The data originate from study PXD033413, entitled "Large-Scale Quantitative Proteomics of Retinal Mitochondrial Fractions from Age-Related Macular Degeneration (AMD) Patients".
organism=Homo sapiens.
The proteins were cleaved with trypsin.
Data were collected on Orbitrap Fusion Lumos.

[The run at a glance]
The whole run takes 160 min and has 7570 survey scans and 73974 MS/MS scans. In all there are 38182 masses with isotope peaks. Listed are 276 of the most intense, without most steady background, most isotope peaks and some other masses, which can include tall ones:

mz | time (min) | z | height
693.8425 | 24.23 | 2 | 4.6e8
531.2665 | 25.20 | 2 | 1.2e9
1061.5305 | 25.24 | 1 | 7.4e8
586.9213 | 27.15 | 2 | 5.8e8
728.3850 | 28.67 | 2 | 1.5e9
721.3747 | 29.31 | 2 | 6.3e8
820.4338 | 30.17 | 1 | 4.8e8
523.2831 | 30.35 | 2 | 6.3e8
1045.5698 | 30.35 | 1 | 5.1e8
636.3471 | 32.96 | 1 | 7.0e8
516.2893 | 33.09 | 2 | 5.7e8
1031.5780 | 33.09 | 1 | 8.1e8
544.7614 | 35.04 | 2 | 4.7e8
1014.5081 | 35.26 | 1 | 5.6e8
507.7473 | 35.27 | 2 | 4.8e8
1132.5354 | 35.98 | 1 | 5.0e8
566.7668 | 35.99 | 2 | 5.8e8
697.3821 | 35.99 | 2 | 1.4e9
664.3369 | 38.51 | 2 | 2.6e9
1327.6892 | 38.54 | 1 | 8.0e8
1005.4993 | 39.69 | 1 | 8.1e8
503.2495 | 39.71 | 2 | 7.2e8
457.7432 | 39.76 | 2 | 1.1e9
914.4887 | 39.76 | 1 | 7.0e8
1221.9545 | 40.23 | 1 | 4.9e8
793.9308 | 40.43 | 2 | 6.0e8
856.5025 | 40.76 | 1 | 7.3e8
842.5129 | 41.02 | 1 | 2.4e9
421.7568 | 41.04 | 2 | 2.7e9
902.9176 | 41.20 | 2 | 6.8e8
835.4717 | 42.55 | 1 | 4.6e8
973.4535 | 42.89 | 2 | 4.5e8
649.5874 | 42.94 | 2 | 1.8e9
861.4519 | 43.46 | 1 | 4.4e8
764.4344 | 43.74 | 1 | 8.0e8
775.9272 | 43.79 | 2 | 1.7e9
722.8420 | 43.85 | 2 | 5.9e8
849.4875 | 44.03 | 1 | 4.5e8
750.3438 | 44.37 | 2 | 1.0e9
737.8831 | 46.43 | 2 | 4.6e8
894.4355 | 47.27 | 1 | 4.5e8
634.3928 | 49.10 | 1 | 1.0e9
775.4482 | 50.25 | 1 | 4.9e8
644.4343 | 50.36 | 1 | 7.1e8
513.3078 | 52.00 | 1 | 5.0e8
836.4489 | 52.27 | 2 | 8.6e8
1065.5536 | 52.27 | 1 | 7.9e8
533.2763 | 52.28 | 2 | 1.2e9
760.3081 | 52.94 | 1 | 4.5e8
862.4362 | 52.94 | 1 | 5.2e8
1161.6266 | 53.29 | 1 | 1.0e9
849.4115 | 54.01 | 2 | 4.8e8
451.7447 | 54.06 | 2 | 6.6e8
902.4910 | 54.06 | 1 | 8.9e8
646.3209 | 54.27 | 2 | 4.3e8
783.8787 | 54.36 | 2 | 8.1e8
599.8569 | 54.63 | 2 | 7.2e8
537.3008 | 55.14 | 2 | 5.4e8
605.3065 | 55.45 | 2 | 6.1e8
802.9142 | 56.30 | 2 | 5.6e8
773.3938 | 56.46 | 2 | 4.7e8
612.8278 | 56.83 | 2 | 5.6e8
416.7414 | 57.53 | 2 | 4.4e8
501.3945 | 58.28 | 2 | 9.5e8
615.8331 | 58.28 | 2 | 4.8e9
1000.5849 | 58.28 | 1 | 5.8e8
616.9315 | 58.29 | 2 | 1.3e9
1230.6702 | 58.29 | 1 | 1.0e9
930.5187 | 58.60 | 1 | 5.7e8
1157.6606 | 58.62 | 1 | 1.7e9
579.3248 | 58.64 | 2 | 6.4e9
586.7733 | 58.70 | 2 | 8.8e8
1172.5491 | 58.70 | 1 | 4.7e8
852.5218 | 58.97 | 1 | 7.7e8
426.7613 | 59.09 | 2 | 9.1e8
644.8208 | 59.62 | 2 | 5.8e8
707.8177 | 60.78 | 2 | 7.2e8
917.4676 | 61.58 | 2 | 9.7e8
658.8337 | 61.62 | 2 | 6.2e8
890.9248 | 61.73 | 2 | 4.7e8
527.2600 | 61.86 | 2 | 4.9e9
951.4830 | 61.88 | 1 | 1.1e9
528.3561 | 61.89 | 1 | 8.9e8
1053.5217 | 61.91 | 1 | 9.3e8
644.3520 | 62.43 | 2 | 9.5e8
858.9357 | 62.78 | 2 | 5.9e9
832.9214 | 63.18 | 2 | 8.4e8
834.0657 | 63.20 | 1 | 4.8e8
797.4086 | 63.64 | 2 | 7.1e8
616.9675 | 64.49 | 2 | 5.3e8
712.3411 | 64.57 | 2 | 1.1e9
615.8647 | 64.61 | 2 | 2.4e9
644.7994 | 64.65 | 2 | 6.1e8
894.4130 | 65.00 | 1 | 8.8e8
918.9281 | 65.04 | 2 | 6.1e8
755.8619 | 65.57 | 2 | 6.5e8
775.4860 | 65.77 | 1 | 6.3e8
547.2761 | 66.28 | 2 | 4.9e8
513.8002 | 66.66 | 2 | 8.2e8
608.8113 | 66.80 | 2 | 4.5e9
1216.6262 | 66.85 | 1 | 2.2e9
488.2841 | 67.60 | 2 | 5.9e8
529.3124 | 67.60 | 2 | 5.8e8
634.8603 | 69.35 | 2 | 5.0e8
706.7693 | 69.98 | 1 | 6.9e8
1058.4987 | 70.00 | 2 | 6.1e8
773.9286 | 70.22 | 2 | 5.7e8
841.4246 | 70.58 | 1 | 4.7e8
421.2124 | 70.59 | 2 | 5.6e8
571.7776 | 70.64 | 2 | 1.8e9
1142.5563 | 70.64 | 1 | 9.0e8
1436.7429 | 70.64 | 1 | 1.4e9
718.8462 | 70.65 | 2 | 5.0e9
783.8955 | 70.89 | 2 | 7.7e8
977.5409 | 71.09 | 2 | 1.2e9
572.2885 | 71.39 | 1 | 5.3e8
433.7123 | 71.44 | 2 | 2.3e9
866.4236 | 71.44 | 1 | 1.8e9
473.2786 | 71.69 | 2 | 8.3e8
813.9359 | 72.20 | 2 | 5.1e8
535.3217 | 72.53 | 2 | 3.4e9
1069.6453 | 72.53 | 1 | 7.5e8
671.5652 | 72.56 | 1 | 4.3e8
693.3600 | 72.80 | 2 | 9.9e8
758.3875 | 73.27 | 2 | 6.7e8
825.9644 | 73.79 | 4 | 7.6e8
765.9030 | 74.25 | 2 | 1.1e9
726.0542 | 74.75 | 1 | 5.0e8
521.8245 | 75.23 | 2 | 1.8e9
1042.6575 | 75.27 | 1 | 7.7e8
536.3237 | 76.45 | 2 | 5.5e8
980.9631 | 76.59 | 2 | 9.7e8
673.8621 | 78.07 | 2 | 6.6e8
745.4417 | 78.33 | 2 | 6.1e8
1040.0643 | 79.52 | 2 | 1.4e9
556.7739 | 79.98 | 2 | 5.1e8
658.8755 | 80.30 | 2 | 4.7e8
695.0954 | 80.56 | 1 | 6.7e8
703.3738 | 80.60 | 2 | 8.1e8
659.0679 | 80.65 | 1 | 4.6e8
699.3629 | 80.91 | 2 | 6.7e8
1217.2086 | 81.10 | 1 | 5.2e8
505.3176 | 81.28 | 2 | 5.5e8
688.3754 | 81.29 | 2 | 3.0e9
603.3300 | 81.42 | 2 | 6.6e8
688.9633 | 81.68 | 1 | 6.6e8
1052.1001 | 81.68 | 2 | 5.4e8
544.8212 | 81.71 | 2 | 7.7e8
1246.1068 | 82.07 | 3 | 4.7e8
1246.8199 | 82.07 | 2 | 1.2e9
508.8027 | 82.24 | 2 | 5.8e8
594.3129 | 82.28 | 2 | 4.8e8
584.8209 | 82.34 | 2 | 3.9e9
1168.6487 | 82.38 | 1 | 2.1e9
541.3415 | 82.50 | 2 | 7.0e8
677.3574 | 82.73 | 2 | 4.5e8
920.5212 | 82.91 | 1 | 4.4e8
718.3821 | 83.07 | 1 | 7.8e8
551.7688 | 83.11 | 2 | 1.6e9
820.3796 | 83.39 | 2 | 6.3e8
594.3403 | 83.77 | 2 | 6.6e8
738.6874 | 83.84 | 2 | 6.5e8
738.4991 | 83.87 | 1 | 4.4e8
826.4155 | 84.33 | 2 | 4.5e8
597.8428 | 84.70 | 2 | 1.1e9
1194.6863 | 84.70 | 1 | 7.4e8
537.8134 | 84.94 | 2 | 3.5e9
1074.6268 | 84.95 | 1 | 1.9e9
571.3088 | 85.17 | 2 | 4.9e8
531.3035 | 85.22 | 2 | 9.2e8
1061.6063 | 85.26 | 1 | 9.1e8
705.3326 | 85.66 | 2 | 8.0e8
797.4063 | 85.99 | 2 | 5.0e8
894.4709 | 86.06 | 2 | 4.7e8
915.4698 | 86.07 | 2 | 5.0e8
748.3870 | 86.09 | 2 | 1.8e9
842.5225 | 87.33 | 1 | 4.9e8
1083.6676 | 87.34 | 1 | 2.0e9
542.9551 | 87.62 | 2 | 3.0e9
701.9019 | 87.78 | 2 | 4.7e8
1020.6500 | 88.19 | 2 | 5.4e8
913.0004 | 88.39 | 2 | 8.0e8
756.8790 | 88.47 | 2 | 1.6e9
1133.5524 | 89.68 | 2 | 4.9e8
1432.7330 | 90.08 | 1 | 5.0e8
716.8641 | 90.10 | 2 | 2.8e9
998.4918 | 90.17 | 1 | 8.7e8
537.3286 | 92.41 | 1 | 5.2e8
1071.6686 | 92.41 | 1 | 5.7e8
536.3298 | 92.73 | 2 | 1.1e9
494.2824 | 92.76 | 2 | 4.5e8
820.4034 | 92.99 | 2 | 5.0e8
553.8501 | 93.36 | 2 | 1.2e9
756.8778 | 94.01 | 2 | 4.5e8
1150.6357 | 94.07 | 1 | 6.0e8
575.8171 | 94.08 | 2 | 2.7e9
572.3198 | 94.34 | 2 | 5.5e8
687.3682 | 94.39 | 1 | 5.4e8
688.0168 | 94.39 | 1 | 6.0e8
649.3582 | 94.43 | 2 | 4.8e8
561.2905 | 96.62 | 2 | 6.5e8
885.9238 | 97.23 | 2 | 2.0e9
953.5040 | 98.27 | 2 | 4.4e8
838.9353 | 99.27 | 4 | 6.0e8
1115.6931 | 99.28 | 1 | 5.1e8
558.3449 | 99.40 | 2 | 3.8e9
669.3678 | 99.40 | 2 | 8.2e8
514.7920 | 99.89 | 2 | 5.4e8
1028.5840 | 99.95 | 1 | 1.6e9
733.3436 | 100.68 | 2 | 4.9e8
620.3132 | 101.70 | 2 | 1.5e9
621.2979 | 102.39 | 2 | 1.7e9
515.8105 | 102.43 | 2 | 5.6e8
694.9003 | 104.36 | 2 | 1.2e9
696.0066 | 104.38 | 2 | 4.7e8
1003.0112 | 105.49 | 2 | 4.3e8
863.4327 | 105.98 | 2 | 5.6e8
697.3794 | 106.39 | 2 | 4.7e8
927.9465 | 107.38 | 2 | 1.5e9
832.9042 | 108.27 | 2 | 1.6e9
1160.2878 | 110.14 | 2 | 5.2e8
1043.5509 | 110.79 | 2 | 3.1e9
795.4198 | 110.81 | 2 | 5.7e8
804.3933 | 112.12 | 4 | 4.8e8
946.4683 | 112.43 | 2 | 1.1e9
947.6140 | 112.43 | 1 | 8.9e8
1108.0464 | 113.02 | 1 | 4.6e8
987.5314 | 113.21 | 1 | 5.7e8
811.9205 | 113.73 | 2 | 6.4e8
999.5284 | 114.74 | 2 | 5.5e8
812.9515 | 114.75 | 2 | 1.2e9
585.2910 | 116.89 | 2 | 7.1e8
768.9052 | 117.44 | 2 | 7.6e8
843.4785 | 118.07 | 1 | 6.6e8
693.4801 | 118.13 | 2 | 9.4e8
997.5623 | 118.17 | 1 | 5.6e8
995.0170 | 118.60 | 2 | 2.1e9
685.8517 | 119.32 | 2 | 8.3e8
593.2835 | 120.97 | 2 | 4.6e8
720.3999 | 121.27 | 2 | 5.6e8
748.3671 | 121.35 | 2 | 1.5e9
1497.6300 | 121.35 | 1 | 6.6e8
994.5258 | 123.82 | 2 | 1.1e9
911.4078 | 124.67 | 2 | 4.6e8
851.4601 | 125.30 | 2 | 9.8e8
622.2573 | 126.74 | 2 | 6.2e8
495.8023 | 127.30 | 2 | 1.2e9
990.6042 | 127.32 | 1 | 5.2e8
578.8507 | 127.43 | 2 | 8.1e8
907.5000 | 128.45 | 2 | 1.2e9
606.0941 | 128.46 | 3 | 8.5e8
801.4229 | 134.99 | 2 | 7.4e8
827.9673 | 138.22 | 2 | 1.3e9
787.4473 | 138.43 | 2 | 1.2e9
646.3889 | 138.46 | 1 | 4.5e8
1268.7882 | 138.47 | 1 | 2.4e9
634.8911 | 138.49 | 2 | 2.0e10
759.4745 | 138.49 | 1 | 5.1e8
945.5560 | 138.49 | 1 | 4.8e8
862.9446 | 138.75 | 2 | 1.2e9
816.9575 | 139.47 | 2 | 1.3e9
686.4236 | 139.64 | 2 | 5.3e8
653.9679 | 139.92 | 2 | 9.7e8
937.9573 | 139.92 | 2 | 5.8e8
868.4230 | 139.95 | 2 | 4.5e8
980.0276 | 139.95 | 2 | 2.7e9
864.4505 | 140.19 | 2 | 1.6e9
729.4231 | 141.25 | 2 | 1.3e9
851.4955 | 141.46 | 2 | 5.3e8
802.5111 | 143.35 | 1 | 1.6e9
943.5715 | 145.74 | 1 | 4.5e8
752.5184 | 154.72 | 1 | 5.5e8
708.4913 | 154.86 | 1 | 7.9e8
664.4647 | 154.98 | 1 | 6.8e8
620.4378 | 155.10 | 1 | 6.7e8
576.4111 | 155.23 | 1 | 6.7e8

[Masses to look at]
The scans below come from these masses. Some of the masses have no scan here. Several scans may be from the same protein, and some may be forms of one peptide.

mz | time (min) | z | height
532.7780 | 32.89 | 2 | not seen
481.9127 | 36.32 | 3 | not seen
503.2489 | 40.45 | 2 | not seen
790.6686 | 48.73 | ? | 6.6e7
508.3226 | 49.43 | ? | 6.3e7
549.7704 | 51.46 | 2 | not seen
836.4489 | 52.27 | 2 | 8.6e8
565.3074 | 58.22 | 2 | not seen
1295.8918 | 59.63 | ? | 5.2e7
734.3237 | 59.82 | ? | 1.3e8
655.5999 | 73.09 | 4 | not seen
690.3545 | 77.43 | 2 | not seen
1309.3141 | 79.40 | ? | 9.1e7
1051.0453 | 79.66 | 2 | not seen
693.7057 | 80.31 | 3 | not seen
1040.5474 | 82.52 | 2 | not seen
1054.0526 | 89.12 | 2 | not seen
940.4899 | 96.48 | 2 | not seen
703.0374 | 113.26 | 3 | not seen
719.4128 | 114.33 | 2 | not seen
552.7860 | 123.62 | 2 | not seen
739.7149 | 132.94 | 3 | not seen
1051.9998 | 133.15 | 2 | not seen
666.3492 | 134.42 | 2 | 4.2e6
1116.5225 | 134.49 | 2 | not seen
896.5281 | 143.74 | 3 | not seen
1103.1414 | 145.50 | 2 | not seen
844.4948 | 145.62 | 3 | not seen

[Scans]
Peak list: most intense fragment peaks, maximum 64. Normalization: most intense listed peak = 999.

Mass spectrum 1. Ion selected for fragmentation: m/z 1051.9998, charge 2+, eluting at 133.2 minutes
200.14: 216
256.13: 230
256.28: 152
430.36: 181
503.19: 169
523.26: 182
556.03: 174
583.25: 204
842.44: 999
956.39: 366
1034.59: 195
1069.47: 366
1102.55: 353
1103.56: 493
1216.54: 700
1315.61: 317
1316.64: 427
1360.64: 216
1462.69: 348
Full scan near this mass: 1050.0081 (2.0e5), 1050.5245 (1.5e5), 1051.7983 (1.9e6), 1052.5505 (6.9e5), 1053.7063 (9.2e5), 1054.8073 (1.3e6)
Sequence: SLPASNAFVFITGC[+57.0215]DSGFGR, probability 90%
Interpreted peaks:
256.13,int. PAS
523.26,y5
956.39,y9
1069.47,y10
1216.54,y11
1315.61,y12
1462.69,y13

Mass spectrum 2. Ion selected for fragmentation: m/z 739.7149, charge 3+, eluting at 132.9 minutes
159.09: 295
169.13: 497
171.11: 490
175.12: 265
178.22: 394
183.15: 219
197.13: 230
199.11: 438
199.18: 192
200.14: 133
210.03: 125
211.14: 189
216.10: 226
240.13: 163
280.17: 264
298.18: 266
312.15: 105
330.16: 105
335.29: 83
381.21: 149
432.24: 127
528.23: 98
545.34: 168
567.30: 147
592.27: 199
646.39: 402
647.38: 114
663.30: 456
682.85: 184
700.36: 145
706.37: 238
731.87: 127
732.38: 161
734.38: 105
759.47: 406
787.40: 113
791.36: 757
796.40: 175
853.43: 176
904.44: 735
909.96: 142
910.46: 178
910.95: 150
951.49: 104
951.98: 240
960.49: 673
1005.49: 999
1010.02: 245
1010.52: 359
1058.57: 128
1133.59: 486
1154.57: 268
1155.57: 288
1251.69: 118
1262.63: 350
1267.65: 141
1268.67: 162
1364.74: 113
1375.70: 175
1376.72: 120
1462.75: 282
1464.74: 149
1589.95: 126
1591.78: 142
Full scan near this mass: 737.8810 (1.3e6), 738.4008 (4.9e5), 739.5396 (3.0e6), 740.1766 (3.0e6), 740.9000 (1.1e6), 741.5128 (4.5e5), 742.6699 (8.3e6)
Sequence: TPVTNLESLEKTLQAC[+57.0215]WAR, probability 99%
Interpreted peaks:
159.09,imm W
169.13,int. PV-CO
171.11,a2
175.12,y1
197.13,int. PV
199.11,b2
216.10,int. TN
280.17,b3-H2O
298.18,b3
330.16,int. LES
381.21,b4-H2O
432.24,y3
567.30,y9++
592.27,y4
663.30,y5
731.87,y12++
732.38,y12++ 13C
787.40,y13-H2O++
791.36,y6
796.40,y13++
904.44,y7
909.96,y15++
910.46,y15++ 13C
951.49,y16-H2O++
960.49,y16++
1005.49,y8
1010.02,y17++
1010.52,y17++ 13C
1133.59,y9
1262.63,y10
1375.70,y11
1462.75,y12
1591.78,y13

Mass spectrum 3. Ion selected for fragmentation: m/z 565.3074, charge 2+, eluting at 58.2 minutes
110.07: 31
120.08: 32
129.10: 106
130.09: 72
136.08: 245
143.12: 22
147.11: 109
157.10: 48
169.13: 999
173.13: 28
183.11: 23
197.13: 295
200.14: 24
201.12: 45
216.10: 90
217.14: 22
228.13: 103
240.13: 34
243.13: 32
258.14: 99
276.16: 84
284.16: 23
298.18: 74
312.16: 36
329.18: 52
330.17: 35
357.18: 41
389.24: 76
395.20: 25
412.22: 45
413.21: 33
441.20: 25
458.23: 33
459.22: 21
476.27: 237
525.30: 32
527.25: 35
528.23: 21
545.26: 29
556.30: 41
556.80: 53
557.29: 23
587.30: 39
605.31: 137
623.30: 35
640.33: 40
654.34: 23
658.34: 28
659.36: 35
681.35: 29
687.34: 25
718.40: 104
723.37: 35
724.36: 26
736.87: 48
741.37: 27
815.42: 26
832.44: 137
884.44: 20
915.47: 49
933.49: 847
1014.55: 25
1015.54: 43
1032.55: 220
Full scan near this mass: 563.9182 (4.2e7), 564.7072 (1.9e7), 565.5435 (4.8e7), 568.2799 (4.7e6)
Sequence: PVTNLESLEK, probability 99%
Interpreted peaks:
129.10,y1-H2O
130.09,y1-NH3
147.11,y1
169.13,a2
173.13,int. VT-CO
183.11,int. VT-H2O
197.13,b2
200.14,int. NL-CO
201.12,int. VT
216.10,int. TN
228.13,int. NL
243.13,int. LE
258.14,y2-H2O
276.16,y2
298.18,b3
312.16,int. LES-H2O
329.18,int. TNL
330.17,int. LES
357.18,int. NLE
389.24,y3
412.22,b4
458.23,int. TNLE
476.27,y4
525.30,b5
556.30,precursor-H2O++
556.80,precursor-H2O++ 13C
587.30,y5-H2O
605.31,y5
654.34,b6
718.40,y6
723.37,b7-H2O
741.37,b7
815.42,y7-NH3
832.44,y7
915.47,y8-H2O
933.49,y8
1014.55,y9-H2O
1015.54,y9-NH3
1032.55,y9

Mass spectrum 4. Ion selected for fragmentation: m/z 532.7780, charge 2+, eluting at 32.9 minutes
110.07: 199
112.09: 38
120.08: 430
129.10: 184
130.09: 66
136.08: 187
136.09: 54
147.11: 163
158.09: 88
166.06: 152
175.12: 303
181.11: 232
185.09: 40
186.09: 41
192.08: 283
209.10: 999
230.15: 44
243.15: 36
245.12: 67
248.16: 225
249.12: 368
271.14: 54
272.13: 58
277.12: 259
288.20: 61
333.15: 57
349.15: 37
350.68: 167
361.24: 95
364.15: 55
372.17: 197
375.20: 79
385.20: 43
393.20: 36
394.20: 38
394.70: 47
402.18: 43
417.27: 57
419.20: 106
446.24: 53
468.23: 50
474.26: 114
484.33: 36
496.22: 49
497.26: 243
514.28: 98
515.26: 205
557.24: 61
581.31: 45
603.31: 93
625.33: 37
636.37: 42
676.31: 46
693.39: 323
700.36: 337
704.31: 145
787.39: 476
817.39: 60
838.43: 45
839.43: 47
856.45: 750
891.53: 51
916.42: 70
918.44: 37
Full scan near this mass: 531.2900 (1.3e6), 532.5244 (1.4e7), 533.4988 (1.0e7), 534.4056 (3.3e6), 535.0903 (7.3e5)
Sequence: AHYGGAFLTK, probability 99%
Interpreted peaks:
110.07,imm H
120.08,imm F
129.10,y1-H2O
130.09,y1-NH3
136.08,imm Y
147.11,y1
181.11,a2
209.10,b2
230.15,y2-H2O
248.16,y2
333.15,int. GGAF
349.15,int. YGGA
361.24,y3
372.17,b3
497.26,y9++
557.24,b6
636.37,y6
676.31,a7
693.39,y7
704.31,b7
817.39,b8
838.43,y8-H2O
839.43,y8-NH3
856.45,y8
918.44,b9

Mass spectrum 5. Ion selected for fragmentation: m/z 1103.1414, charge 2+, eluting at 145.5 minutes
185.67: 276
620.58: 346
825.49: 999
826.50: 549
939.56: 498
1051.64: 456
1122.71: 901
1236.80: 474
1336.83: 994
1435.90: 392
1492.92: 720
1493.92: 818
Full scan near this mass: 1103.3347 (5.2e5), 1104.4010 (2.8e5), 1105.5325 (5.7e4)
Sequence: VNTMGPIGVTLALLPLLQQAR, probability 90%
Interpreted peaks:
825.49,y7
1051.64,y9
1122.71,y10
1336.83,y12
1435.90,y13
1492.92,y14
1493.92,y14 13C

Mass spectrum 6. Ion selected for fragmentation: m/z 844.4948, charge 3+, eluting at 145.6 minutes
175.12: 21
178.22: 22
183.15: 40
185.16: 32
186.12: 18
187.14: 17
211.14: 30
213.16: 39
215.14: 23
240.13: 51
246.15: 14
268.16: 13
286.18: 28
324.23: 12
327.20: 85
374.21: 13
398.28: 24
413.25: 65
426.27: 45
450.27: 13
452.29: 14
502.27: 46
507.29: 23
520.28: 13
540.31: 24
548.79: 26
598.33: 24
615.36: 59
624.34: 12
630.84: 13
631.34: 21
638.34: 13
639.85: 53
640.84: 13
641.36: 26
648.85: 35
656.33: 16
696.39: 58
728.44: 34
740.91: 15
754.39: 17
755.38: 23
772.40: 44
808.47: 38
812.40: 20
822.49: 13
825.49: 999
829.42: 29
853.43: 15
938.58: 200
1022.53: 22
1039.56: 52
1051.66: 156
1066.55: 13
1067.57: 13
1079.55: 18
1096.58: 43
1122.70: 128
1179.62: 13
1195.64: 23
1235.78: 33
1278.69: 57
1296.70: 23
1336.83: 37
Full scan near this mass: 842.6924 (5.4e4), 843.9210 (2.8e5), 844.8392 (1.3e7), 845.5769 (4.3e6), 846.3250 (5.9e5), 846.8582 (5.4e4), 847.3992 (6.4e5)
Relative to scan 5, the neutral mass is about 326.19 Da heavier. The peaks in common include that scan's y7, y9, y10 and y12.
Sequence: VLNVNTMGPIGVTLALLPLLQQAR, probability 99%
Interpreted peaks:
175.12,y1
183.15,int. PI-CO
185.16,a2
187.14,int. TL-CO
211.14,int. PI
213.16,b2
215.14,int. TL
246.15,y2
268.16,int. GPI
286.18,int. TLA
324.23,int. LLP
327.20,b3
374.21,y3
398.28,a4
413.25,y7++
426.27,b4
452.29,int. PLLQ
502.27,y4
540.31,b5
598.33,y5-NH3
615.36,y5
624.34,b6-NH3
641.36,b6
728.44,y6
754.39,b7-H2O
755.38,b7-NH3
772.40,b7
808.47,y7-NH3
812.40,b8-NH3
825.49,y7
829.42,b8
938.58,y8
1022.53,b10-NH3
1039.56,b10
1051.66,y9
1079.55,b11-NH3
1096.58,b11
1122.70,y10
1195.64,b12
1235.78,y11
1278.69,b13-H2O
1296.70,b13
1336.83,y12

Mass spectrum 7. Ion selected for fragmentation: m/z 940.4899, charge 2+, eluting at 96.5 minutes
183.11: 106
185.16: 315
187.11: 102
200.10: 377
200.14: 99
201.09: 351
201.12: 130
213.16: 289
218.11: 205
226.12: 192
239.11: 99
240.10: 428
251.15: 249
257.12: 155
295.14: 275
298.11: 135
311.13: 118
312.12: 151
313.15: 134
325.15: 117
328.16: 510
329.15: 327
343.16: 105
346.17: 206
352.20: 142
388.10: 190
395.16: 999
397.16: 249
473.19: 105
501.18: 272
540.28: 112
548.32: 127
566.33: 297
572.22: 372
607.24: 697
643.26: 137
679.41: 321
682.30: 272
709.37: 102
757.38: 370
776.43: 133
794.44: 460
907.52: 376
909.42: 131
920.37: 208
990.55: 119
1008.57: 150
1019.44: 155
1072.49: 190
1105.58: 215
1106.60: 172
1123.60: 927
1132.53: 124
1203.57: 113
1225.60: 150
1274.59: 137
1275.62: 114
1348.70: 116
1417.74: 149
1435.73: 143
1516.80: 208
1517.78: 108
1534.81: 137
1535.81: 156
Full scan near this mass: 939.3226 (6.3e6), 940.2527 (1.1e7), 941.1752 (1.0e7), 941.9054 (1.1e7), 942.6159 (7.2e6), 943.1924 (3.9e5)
Sequence: LHTTLLDITDPQSVQQA, probability 99%
Interpreted peaks:
187.11,int. SV
200.10,y2-H2O
201.09,y2-NH3
218.11,y2
226.12,int. PQ
239.11,int. HT
251.15,b2
257.12,int. QQ
295.14,int. PQS-H2O
313.15,int. PQS
328.16,y3-H2O
329.15,y3-NH3
346.17,y3
352.20,b3
540.28,int. PQSVQ
548.32,b5-H2O
566.33,b5
679.41,b6
709.37,b13-H2O++
757.38,y7
776.43,b7-H2O
794.44,b7
907.52,b8
990.55,b9-H2O
1008.57,b9
1105.58,b10-H2O
1123.60,b10
1348.70,b12
1417.74,b13-H2O
1435.73,b13
1516.80,b14-H2O
1517.78,b14-NH3
1534.81,b14
1535.81,b14 13C

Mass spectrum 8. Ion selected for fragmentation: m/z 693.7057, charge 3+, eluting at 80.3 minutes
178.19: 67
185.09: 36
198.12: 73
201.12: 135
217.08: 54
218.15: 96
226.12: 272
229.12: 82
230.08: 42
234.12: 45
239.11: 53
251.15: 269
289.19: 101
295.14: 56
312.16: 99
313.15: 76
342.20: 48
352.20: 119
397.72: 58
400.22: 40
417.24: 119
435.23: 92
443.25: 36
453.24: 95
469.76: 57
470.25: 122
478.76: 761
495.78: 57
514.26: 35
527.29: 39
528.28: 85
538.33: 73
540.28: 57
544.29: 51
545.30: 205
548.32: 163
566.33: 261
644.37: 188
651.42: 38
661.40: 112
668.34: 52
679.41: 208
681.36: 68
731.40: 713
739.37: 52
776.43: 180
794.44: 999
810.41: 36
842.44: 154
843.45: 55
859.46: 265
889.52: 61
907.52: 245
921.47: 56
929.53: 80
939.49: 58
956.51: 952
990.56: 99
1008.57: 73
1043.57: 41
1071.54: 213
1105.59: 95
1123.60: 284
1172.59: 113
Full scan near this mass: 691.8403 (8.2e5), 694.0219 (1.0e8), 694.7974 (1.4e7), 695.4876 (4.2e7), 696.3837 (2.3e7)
Against scan 7, this peptide measures about 199.13 Da heavier. Shared peaks include that scan's b2, b3, b5, b6, b7, b8, b9 and b10. Shifted by that mass: scan 7's y2 to 417.24 (y4 here), y3 to 545.30 (y5 here), y7 to 956.51 (y9 here).
Sequence: LHTTLLDITDPQSVQQAAK, probability 99%
Interpreted peaks:
198.12,int. PQ-CO
201.12,y2-NH3
217.08,int. TD
218.15,y2
226.12,int. PQ
229.12,int. LD
239.11,int. HT
251.15,b2
289.19,y3
295.14,int. PQS-H2O
313.15,int. PQS
342.20,int. LLD
352.20,b3
397.72,b7++
400.22,y4-NH3
417.24,y4
435.23,b4-H2O
443.25,int. TLLD
453.24,b4
469.76,y9-H2O++
470.25,y9-NH3++
478.76,y9++
495.78,b9-H2O++
528.28,y5-NH3
538.33,a5
540.28,int. PQSVQ
545.30,y5
548.32,b5-H2O
566.33,b5
644.37,y6
651.42,a6
661.40,b6-H2O
668.34,int. PQSVQQ
679.41,b6
731.40,y7
776.43,b7-H2O
794.44,b7
842.44,y8-NH3
859.46,y8
889.52,b8-H2O
907.52,b8
939.49,y9-NH3
956.51,y9
990.56,b9-H2O
1008.57,b9
1071.54,y10
1105.59,b10-H2O
1123.60,b10
1172.59,y11

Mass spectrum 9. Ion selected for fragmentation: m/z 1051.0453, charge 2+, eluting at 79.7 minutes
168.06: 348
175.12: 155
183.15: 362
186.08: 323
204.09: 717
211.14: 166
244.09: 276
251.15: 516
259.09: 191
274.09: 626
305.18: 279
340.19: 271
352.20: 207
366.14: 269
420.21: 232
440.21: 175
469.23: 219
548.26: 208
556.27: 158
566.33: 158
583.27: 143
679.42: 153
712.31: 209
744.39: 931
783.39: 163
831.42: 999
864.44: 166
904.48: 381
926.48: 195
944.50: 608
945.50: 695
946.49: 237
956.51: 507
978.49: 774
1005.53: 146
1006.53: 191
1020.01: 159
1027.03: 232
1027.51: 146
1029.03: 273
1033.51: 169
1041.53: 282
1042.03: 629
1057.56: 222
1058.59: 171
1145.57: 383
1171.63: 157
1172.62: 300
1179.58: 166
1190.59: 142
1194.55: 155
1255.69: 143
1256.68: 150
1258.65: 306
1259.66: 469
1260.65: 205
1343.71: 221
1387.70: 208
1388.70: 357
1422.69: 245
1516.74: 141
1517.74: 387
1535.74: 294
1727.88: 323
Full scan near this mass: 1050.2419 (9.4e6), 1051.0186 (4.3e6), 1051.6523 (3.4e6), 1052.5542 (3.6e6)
Sequence: LHTTLLDITDPQSVQQAAK with a sodium ion in place of a proton (+21.982 Da) (unlocalised), probability 40%; none of these, probability 60%
Interpreted peaks:
251.15,b2
352.20,b3
566.33,b5
679.42,b6
956.51,y9
1042.03,precursor-H2O++
1145.57,b10
1194.55,y11
1422.69,y13
1517.74,y14-H2O
1535.74,y14

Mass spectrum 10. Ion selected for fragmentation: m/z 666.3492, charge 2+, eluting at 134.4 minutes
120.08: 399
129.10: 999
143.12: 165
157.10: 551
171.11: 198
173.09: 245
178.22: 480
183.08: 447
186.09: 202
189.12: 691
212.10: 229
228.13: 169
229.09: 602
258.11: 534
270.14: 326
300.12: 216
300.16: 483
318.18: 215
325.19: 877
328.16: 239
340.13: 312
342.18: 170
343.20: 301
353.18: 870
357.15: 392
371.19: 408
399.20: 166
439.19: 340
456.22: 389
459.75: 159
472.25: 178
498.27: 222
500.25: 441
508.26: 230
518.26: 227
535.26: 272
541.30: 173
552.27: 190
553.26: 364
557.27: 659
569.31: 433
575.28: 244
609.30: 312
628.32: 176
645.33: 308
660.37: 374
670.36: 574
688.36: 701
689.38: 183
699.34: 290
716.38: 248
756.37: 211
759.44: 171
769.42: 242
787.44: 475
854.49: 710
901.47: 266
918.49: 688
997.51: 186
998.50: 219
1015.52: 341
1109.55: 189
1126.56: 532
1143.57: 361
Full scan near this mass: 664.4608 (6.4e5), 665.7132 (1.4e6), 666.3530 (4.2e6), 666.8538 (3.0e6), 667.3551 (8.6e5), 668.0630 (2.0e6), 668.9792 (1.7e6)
Sequence: EAGLFGLVNNAGVA, probability 99%
Interpreted peaks:
120.08,imm F
171.11,y2-H2O
173.09,a2
183.08,b2-H2O
189.12,y2
228.13,y3-H2O
258.11,b3
318.18,int. GLF
328.16,int. VNN
342.18,int. NAGV
343.20,a4
353.18,b4-H2O
357.15,int. NNAG
371.19,b4
399.20,int. VNNA
500.25,b5-H2O
518.26,b5
557.27,b6-H2O
575.28,b6
660.37,a7
670.36,b7-H2O
688.36,b7
759.44,a8
769.42,b8-H2O
787.44,b8
901.47,b9
997.51,b10-H2O
998.50,b10-NH3
1015.52,b10
1126.56,b12-NH3
1143.57,b12

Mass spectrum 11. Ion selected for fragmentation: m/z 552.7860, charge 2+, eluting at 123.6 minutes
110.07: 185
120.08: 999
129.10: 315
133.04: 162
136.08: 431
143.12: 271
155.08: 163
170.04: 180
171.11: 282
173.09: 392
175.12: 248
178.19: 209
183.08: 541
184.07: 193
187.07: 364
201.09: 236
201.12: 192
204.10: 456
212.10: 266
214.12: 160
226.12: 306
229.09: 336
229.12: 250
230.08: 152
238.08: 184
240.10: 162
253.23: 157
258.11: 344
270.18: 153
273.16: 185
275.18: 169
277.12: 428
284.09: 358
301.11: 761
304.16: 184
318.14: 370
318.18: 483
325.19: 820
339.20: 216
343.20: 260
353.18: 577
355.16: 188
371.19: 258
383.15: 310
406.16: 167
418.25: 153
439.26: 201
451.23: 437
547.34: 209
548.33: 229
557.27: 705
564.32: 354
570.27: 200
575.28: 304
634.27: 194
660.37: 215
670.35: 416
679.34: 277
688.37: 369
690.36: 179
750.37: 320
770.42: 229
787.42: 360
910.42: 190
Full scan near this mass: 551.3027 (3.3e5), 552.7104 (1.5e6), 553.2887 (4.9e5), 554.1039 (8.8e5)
Compared with scan 10, this peptide measures about 227.13 Da lighter. The peaks in common include scan 10's b3, b4, b6 and b7.
Sequence: EAGLFGLVNNA, probability 99%
Interpreted peaks:
120.08,imm F
173.09,a2
183.08,b2-H2O
187.07,y2-NH3
201.09,b2
204.10,y2
240.10,b3-H2O
258.11,b3
301.11,y3-NH3
318.14,y3
318.18,int. GLF
343.20,a4
353.18,b4-H2O
371.19,b4
557.27,b6-H2O
575.28,b6
660.37,a7
670.35,b7-H2O
688.37,b7

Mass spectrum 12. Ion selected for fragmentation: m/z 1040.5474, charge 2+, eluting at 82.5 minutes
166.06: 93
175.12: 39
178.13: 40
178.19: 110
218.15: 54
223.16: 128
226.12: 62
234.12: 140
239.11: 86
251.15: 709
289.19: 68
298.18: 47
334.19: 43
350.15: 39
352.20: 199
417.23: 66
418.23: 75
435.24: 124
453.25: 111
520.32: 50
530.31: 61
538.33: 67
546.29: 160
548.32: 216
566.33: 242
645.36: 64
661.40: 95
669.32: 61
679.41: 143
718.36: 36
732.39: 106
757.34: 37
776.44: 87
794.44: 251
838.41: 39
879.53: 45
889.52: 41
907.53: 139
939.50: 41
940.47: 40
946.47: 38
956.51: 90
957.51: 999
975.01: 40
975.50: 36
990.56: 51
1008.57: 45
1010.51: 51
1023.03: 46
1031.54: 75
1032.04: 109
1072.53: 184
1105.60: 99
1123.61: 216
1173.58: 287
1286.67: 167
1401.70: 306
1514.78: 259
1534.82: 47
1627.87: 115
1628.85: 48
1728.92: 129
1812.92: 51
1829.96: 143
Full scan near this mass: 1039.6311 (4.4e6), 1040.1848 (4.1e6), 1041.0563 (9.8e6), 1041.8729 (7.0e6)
Compared with scan 8, this peptide measures about 0.98 Da heavier. Recurring here: scan 8's b5, b6, b7, b8, b9, b10, y2 and y3. Shifted by that mass: scan 8's y4 to 418.23, y5 to 546.29, y6 to 645.36, y7 to 732.39, y9 to 957.51.
Sequence: LHTTLLDITDPQSVQQ[+0.9840]AAK, probability 95%; LHTTLLDITDPQSVQ[+0.9840]QAAK, probability 5%
These differ only in where the modification sits.
Interpreted peaks (first sequence):
218.15,y2
223.16,a2
226.12,int. PQ
239.11,int. HT
251.15,b2
289.19,y3
334.19,b3-H2O
352.20,b3
418.23,y4
435.24,b4-H2O
453.25,b4
538.33,a5
546.29,y5
548.32,b5-H2O
566.33,b5
645.36,y6
661.40,b6-H2O
669.32,int. PQSVQQ[+0.9840]
679.41,b6
732.39,y7
776.44,b7-H2O
794.44,b7
879.53,a8
889.52,b8-H2O
907.53,b8
939.50,y9-H2O
940.47,y9-NH3
957.51,y9
975.01,y18-H2O++
975.50,y18-NH3++
990.56,b9-H2O
1008.57,b9
1031.54,precursor-H2O++
1032.04,precursor-NH3++
1072.53,y10
1105.60,b10-H2O
1123.61,b10
1173.58,y11
1286.67,y12
1401.70,y13
1514.78,y14
1534.82,b14
1627.87,y15
1728.92,y16
1812.92,y17-NH3
1829.96,y17

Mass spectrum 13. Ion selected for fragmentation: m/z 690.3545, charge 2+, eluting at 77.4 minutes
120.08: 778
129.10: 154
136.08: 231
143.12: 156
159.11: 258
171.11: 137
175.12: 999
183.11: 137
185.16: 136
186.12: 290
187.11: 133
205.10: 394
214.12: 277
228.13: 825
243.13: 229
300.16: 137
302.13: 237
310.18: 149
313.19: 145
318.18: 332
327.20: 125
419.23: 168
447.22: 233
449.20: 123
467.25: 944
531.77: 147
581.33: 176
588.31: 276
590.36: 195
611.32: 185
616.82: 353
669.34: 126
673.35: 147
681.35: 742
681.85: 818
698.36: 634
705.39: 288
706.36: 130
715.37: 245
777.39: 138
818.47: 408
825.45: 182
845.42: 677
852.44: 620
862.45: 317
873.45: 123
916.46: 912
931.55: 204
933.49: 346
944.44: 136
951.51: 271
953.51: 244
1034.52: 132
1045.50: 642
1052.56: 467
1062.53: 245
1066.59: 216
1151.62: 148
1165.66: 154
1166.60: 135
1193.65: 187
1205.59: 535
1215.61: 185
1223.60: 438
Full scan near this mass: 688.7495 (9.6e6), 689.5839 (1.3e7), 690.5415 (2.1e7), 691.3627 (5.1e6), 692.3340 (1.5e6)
Sequence: FGLEAFSD[-18.0106]SLRR, probability 65%; FGLEAFSDS[-18.0106]LRR, probability 20%; none of these, probability 15%
These differ only in where the modification sits.
Interpreted peaks (first sequence):
120.08,imm F
143.12,int. GL-CO
171.11,int. GL
175.12,y1
205.10,b2
243.13,int. LE
300.16,int. GLE
318.18,b3
419.23,a4
447.22,b4
467.25,y8++
531.77,y9++
588.31,y10++
611.32,y5-NH3
616.82,y11++
681.35,precursor-H2O++
681.85,precursor-NH3++
698.36,y6-NH3
715.37,y6
845.42,y7-NH3
862.45,y7
916.46,y8-NH3
933.49,y8
1045.50,y9-NH3
1062.53,y9
1205.59,b11
1215.61,y11-NH3

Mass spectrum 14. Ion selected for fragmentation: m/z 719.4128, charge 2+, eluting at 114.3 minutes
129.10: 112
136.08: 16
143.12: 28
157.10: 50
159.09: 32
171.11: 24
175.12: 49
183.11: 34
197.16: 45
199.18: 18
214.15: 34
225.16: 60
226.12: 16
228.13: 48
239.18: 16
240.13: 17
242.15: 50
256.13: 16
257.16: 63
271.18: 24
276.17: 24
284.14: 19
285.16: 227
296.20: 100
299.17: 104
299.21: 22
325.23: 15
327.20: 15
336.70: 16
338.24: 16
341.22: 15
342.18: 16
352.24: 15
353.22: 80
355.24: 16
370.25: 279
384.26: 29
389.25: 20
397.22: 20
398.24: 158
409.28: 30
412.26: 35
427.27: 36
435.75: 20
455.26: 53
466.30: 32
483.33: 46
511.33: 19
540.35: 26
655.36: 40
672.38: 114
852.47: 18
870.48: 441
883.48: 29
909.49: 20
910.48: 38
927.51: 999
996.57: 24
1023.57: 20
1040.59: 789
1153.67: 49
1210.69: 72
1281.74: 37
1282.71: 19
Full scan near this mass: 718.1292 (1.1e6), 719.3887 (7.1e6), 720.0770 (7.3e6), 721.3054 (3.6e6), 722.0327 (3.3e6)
Sequence: GVAGIIGPTPWLTR, probability 99%
Interpreted peaks:
129.10,a2
143.12,int. VA-CO
157.10,b2
159.09,imm W
171.11,int. VA
175.12,y1
228.13,b3
242.15,int. AGI
256.13,int. GPT
257.16,a4
276.17,y2
284.14,int. PW
285.16,b4
341.22,int. VAGI
370.25,a5
389.25,y3
397.22,int. PWL
398.24,b5
435.75,y7++
483.33,a6
511.33,b6
655.36,y5-NH3
672.38,y5
852.47,y7-H2O
870.48,y7
909.49,y8-H2O
910.48,y8-NH3
927.51,y8
1023.57,y9-NH3
1040.59,y9
1153.67,y10
1210.69,y11
1281.74,y12

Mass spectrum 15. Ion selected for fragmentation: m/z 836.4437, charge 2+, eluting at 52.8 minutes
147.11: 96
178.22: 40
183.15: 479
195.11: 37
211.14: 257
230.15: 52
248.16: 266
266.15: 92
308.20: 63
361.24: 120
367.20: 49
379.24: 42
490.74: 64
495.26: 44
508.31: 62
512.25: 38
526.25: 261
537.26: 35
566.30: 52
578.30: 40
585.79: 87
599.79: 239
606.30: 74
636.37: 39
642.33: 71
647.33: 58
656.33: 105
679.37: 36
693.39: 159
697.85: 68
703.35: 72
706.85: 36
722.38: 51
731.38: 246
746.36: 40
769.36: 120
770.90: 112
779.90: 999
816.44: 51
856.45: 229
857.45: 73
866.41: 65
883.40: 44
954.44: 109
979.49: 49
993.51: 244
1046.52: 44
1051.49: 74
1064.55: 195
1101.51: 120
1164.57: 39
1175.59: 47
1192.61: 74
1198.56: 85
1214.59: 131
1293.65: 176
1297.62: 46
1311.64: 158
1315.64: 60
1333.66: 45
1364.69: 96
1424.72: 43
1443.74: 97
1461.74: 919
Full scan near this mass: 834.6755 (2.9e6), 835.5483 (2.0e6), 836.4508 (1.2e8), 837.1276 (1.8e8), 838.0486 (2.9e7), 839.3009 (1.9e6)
Compared with scan 4, this peptide measures about 607.33 Da heavier. Recurring here: that scan's y1, y2, y3, y6, y7 and y8. Moved by the same mass: scan 4's b2 to 816.44 (b8 here), b3 to 979.49 (b9 here), b6 to 1164.57 (b12 here), b7 to 1311.64 (b13 here), b8 to 1424.72 (b14 here).
Sequence: LPPATQAHYGGAFLTK, probability 99%
Interpreted peaks:
147.11,y1
183.15,a2
195.11,int. PP
211.14,b2
230.15,y2-H2O
248.16,y2
266.15,int. PPA
308.20,b3
361.24,y3
367.20,int. PPAT
379.24,b4
495.26,int. PPATQ
508.31,y4
606.30,int. PATQAH
636.37,y6
647.33,y12++
656.33,b13++
679.37,b7
693.39,y7
722.38,y14-H2O++
731.38,y14++
770.90,y15-H2O++
779.90,y15++
816.44,b8
856.45,y8
979.49,b9
993.51,y9
1064.55,y10
1164.57,b12
1175.59,y11-NH3
1192.61,y11
1293.65,y12
1311.64,b13
1364.69,y13
1424.72,b14
1443.74,y14-H2O
1461.74,y14

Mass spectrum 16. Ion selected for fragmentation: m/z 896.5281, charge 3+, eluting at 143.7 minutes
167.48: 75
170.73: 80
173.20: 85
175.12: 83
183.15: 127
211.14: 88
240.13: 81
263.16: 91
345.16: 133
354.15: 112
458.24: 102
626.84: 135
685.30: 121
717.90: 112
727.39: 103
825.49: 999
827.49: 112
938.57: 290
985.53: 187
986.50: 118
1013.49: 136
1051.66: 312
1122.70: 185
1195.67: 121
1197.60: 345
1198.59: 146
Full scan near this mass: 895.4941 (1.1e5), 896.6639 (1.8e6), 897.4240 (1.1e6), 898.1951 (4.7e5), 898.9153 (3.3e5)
Relative to scan 6, this peptide measures about 156.10 Da heavier. The peaks in common include scan 6's y1, y7, y8, y9 and y10. Moved by the same mass: scan 6's b8 to 985.53 (b9 here), b10 to 1195.67 (b11 here).
Sequence: RVLNVNTMGPIGVTLALLPLLQQAR, probability 90%
Interpreted peaks:
175.12,y1
183.15,int. PI-CO
211.14,int. PI
626.84,b12++
717.90,b14-H2O++
825.49,y7
938.57,y8
985.53,b9
1051.66,y9
1122.70,y10
1195.67,b11

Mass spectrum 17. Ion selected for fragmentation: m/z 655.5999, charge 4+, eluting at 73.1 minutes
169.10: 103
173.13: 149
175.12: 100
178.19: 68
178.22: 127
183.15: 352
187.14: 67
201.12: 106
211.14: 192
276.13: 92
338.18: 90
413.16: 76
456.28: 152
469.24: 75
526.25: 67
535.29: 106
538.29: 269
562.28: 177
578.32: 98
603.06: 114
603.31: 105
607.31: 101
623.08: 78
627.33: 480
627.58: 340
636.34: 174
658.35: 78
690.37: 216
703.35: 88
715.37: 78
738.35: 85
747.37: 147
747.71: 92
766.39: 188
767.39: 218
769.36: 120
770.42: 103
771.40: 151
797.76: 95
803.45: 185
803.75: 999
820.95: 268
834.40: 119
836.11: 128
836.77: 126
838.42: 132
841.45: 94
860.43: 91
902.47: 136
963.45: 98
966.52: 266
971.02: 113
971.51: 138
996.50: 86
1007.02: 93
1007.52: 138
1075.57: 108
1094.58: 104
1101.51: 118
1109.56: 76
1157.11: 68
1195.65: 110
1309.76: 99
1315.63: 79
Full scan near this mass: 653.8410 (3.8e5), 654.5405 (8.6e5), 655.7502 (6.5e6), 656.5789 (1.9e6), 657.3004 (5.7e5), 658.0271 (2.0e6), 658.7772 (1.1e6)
Sequence: LPPATQAHYGGAFLTKYLKMQQR, probability 99%
Interpreted peaks:
175.12,y1
183.15,a2
211.14,b2
276.13,int. GAF
469.24,int. PATQA
562.28,y4
603.06,y21++++
603.31,y21++++ 13C
627.33,y22++++
627.58,y22++++ 13C
690.37,y5
747.71,y19+++
771.40,y20+++
803.45,y6
803.75,y21+++
820.95,y14++
836.11,y22+++
902.47,y15++
966.52,y7
971.02,y16++
1195.65,y9

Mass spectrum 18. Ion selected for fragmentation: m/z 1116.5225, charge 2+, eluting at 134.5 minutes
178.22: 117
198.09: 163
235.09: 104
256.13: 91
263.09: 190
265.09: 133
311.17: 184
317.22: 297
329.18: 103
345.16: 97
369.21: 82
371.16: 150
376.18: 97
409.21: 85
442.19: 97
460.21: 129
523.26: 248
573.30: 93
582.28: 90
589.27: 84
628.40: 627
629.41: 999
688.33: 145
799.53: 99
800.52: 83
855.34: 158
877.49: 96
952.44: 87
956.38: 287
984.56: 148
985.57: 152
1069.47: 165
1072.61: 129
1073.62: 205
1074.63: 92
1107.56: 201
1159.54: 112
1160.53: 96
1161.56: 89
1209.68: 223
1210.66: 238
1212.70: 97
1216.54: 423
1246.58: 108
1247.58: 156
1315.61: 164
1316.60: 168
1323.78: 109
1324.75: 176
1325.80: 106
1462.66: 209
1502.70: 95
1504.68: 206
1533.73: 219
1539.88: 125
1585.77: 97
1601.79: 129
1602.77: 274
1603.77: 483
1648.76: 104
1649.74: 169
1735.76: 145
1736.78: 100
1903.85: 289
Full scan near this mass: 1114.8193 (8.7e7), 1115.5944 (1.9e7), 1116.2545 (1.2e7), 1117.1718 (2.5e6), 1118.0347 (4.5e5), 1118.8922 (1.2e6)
Relative to scan 1, this peptide measures about 129.05 Da heavier. The peaks in common include scan 1's y5, y9, y10, y11 and y12.
Sequence: QSLPASN[+0.9840]AFVFITGC[+57.0215]DSGFGR, probability 99%
Interpreted peaks:
198.09,b2-H2O
256.13,int. PAS
311.17,b3-H2O
329.18,b3
369.21,int. SLPA
371.16,int. PASN[+0.9840]
409.21,b4-NH3
442.19,int. PASN[+0.9840]A
523.26,y5
855.34,y8
952.44,y18++
956.38,y9
1069.47,y10
1216.54,y11
1315.61,y12
1462.66,y13
1533.73,y14
1648.76,y15
1735.76,y16
1903.85,y18

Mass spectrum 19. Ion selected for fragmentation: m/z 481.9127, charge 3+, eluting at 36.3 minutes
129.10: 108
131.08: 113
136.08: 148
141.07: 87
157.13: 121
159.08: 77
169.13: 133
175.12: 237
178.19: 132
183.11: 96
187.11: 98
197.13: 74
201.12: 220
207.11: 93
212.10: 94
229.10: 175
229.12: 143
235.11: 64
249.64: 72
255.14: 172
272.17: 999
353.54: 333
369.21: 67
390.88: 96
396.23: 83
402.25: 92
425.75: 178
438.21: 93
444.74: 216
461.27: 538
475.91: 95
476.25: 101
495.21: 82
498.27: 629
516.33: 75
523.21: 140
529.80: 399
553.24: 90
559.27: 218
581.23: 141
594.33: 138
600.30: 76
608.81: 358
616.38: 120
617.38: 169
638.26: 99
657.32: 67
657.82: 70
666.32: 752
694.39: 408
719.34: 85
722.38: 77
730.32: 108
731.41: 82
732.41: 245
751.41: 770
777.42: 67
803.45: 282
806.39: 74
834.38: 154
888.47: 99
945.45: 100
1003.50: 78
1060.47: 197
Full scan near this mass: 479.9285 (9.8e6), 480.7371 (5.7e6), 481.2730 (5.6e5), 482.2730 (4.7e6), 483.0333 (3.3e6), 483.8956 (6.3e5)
Sequence: C[+39.9949]LEHALTARHPR, probability 75%; none of these, probability 25%
Interpreted peaks:
175.12,y1
229.10,a2
255.14,y2-NH3
272.17,y2
353.54,y9+++
369.21,y6++
425.75,y7++
461.27,y8++
475.91,precursor-H2O+++
476.25,precursor-NH3+++
529.80,y9++
594.33,y10++

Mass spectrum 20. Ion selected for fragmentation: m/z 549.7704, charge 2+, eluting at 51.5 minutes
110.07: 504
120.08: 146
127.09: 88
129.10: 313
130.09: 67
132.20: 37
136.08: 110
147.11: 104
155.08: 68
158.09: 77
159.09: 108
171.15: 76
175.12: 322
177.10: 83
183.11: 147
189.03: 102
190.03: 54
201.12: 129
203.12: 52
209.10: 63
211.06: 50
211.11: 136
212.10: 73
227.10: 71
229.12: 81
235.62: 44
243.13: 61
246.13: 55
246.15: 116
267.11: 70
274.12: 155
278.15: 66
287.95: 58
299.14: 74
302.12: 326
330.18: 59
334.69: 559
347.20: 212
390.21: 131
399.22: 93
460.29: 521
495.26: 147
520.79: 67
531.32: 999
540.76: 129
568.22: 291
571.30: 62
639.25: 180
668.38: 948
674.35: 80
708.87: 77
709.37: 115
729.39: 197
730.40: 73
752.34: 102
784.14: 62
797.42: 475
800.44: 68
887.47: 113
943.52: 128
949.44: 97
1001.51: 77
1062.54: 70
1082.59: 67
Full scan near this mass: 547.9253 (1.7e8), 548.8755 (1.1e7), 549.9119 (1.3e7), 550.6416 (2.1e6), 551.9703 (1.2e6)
Sequence: [+27.9949]-C[+57.0215]LEHALTAR, probability 90%
Interpreted peaks:
110.07,imm H
158.09,y1-NH3
175.12,y1
189.03,b1
209.10,int. HA
243.13,int. LE
246.15,y2
267.11,int. EH
274.12,a2
302.12,b2
330.18,y3-NH3
334.69,y6++
347.20,y3
390.21,y7-H2O++
399.22,y7++
460.29,y4
531.32,y5
540.76,precursor-H2O++
568.22,b4
639.25,b5
668.38,y6
752.34,b6
797.42,y7

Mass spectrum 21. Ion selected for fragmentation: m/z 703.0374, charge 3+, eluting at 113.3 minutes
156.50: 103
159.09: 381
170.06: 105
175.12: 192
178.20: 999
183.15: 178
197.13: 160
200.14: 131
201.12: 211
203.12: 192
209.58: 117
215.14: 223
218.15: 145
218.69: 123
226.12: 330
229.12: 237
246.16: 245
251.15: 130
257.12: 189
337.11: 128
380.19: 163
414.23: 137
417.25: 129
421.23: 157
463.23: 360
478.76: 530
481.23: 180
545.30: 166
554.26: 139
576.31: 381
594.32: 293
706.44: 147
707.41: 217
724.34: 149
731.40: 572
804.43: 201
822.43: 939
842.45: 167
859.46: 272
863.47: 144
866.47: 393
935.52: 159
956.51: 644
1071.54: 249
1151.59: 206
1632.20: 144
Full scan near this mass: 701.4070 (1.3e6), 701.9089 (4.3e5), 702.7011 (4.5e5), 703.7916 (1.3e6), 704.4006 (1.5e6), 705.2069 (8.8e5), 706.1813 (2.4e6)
Relative to scan 8, this peptide measures about 28.00 Da heavier. Shared peaks include scan 8's y2, y4, y5, y7, y8, y9, y9++ and y10. Shifted by that mass: that scan's b3 to 380.19, b4 to 481.23, b5 to 594.32, b6 to 707.41, b7 to 822.43.
Sequence: LHT[+27.9949]TLLDITDPQSVQQAAK, probability 55%; [+27.9949]-LHTTLLDITDPQSVQQAAK, probability 25%; LHTT[+27.9949]LLDITDPQSVQQAAK, probability 5%
These differ only in where the modification sits.
Interpreted peaks (first sequence):
197.13,int. TL-H2O
200.14,y2-H2O
201.12,y2-NH3
215.14,int. TL
218.15,y2
226.12,int. PQ
229.12,int. LD
251.15,b2
257.12,int. QQ
380.19,b3
417.25,y4
421.23,y8-H2O++
463.23,b4-H2O
478.76,y9++
481.23,b4
545.30,y5
576.31,b10++
594.32,b5
707.41,b6
731.40,y7
804.43,b7-H2O
822.43,b7
842.45,y8-NH3
859.46,y8
935.52,b8
956.51,y9
1071.54,y10
1151.59,b10

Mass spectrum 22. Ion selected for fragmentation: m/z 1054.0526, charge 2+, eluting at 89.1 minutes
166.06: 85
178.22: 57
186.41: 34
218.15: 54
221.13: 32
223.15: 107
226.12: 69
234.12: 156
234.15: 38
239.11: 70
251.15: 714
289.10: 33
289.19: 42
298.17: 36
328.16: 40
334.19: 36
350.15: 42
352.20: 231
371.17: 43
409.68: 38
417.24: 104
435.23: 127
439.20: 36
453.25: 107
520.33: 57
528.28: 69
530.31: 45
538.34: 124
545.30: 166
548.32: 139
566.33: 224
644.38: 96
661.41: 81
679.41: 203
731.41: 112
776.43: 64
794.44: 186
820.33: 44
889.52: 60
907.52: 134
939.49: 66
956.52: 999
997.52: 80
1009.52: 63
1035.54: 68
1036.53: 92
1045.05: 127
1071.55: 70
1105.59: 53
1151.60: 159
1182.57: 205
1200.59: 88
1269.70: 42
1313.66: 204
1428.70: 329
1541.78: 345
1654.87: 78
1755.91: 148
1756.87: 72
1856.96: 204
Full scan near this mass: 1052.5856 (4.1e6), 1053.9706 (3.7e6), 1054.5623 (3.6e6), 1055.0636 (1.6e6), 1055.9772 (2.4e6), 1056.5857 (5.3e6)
Against scan 8, this peptide measures about 28.00 Da heavier. The peaks in common include scan 8's y2, y3, y4, y5, y6, y7, y9 and y10. Moved by the same mass: scan 8's b10 to 1151.60, y11 to 1200.59.
Sequence: LHTTLLDIT[+27.9949]DPQSVQQAAK, probability 90%
Interpreted peaks:
218.15,y2
223.15,a2
226.12,int. PQ
239.11,int. HT
251.15,b2
289.19,y3
328.16,int. QQA
334.19,b3-H2O
352.20,b3
417.24,y4
435.23,b4-H2O
453.25,b4
528.28,y5-NH3
538.34,a5
545.30,y5
548.32,b5-H2O
566.33,b5
644.38,y6
661.41,b6-H2O
679.41,b6
731.41,y7
776.43,b7-H2O
794.44,b7
889.52,b8-H2O
907.52,b8
939.49,y9-NH3
956.52,y9
997.52,y18++
1045.05,precursor-H2O++
1071.55,y10
1151.60,b10
1182.57,y11-H2O
1200.59,y11
1313.66,y12
1428.70,y13
1541.78,y14
1654.87,y15
1755.91,y16
1856.96,y17

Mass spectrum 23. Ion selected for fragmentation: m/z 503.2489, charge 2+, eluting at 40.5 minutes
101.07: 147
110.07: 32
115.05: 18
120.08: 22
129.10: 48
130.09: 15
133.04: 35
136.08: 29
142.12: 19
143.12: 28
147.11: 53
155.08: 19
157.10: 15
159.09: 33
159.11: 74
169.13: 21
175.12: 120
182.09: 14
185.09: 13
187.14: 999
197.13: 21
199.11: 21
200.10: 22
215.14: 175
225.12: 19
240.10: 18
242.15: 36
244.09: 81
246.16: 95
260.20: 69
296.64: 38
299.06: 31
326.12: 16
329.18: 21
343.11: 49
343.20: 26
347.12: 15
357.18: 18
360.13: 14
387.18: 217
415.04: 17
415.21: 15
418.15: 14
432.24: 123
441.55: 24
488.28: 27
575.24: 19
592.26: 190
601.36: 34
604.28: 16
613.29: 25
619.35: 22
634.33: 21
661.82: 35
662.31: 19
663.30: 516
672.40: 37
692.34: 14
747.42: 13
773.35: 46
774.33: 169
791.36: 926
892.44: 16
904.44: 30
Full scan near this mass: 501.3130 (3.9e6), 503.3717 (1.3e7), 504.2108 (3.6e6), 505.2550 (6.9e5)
Against scan 2, the neutral mass is about 1211.64 Da lighter. Recurring here: scan 2's y1, y3, y4, y5, y6 and y7.
Sequence: TLQAC[+57.0215]WAR, probability 99%
Interpreted peaks:
101.07,imm Q
133.04,imm C(cam)
159.09,imm W
175.12,y1
187.14,a2
197.13,b2-H2O
200.10,int. QA
215.14,b2
242.15,int. LQ
246.16,y2
296.64,y4++
343.20,b3
347.12,int. C[+57.0215]W
360.13,int. QAC[+57.0215]
415.21,y3-NH3
418.15,int. AC[+57.0215]W
432.24,y3
575.24,y4-NH3
592.26,y4
663.30,y5
774.33,y6-NH3
791.36,y6
904.44,y7

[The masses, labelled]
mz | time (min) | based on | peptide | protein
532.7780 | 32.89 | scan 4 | AHYGGAFLTK | RDH5
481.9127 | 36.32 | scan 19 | C[+39.9949]LEHALTARHPR (uncertain) | RDH5, if the peptide is right
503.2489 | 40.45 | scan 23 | TLQAC[+57.0215]WAR | RDH5
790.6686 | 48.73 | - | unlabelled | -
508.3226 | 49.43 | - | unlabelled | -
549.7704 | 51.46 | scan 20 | [+27.9949]-C[+57.0215]LEHALTAR | RDH5
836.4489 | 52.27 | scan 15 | LPPATQAHYGGAFLTK | RDH5
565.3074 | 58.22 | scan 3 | PVTNLESLEK | RDH5
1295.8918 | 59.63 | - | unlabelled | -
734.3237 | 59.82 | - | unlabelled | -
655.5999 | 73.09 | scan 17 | LPPATQAHYGGAFLTKYLKMQQR | RDH5
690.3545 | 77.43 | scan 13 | FGLEAFSD[-18.0106]SLRR (site uncertain) | RDH5
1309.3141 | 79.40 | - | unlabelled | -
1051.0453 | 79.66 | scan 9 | LHTTLLDITDPQSVQQAAK with a sodium ion in place of a proton (+21.982 Da); the site is not settled (only a guess) | RDH5, if the peptide is right
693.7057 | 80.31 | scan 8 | LHTTLLDITDPQSVQQAAK | RDH5
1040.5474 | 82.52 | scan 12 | LHTTLLDITDPQSVQQ[+0.9840]AAK (site uncertain) | RDH5
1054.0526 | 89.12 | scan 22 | LHTTLLDIT[+27.9949]DPQSVQQAAK | RDH5
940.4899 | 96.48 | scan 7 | LHTTLLDITDPQSVQQA | RDH5
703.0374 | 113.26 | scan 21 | LHT[+27.9949]TLLDITDPQSVQQAAK (site uncertain) | RDH5
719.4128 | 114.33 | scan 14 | GVAGIIGPTPWLTR | RDH5
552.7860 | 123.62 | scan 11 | EAGLFGLVNNA | RDH5
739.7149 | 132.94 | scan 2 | TPVTNLESLEKTLQAC[+57.0215]WAR | RDH5
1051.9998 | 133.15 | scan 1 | SLPASNAFVFITGC[+57.0215]DSGFGR | RDH5
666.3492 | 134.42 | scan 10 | EAGLFGLVNNAGVA | RDH5
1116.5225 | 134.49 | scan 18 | QSLPASN[+0.9840]AFVFITGC[+57.0215]DSGFGR | RDH5
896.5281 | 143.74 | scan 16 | RVLNVNTMGPIGVTLALLPLLQQAR | RDH5
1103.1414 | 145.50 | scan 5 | VNTMGPIGVTLALLPLLQQAR | RDH5
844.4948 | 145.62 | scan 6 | VLNVNTMGPIGVTLALLPLLQQAR | RDH5

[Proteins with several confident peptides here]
- Scans 1, 2, 3, 4, 5, 6, 7, 8, 10, 11, 12, 13, 14, 15, 16, 17, 18, 20, 21, 22 and 23: 18 peptides of Retinol dehydrogenase 5 (RDH5, Q92781). These scans cover residues 22-42, 76-94, 102-126, 131-155, 180-191, 210-251 and 267-275 of its 318 residues. Scans 9 and 19 may belong here too.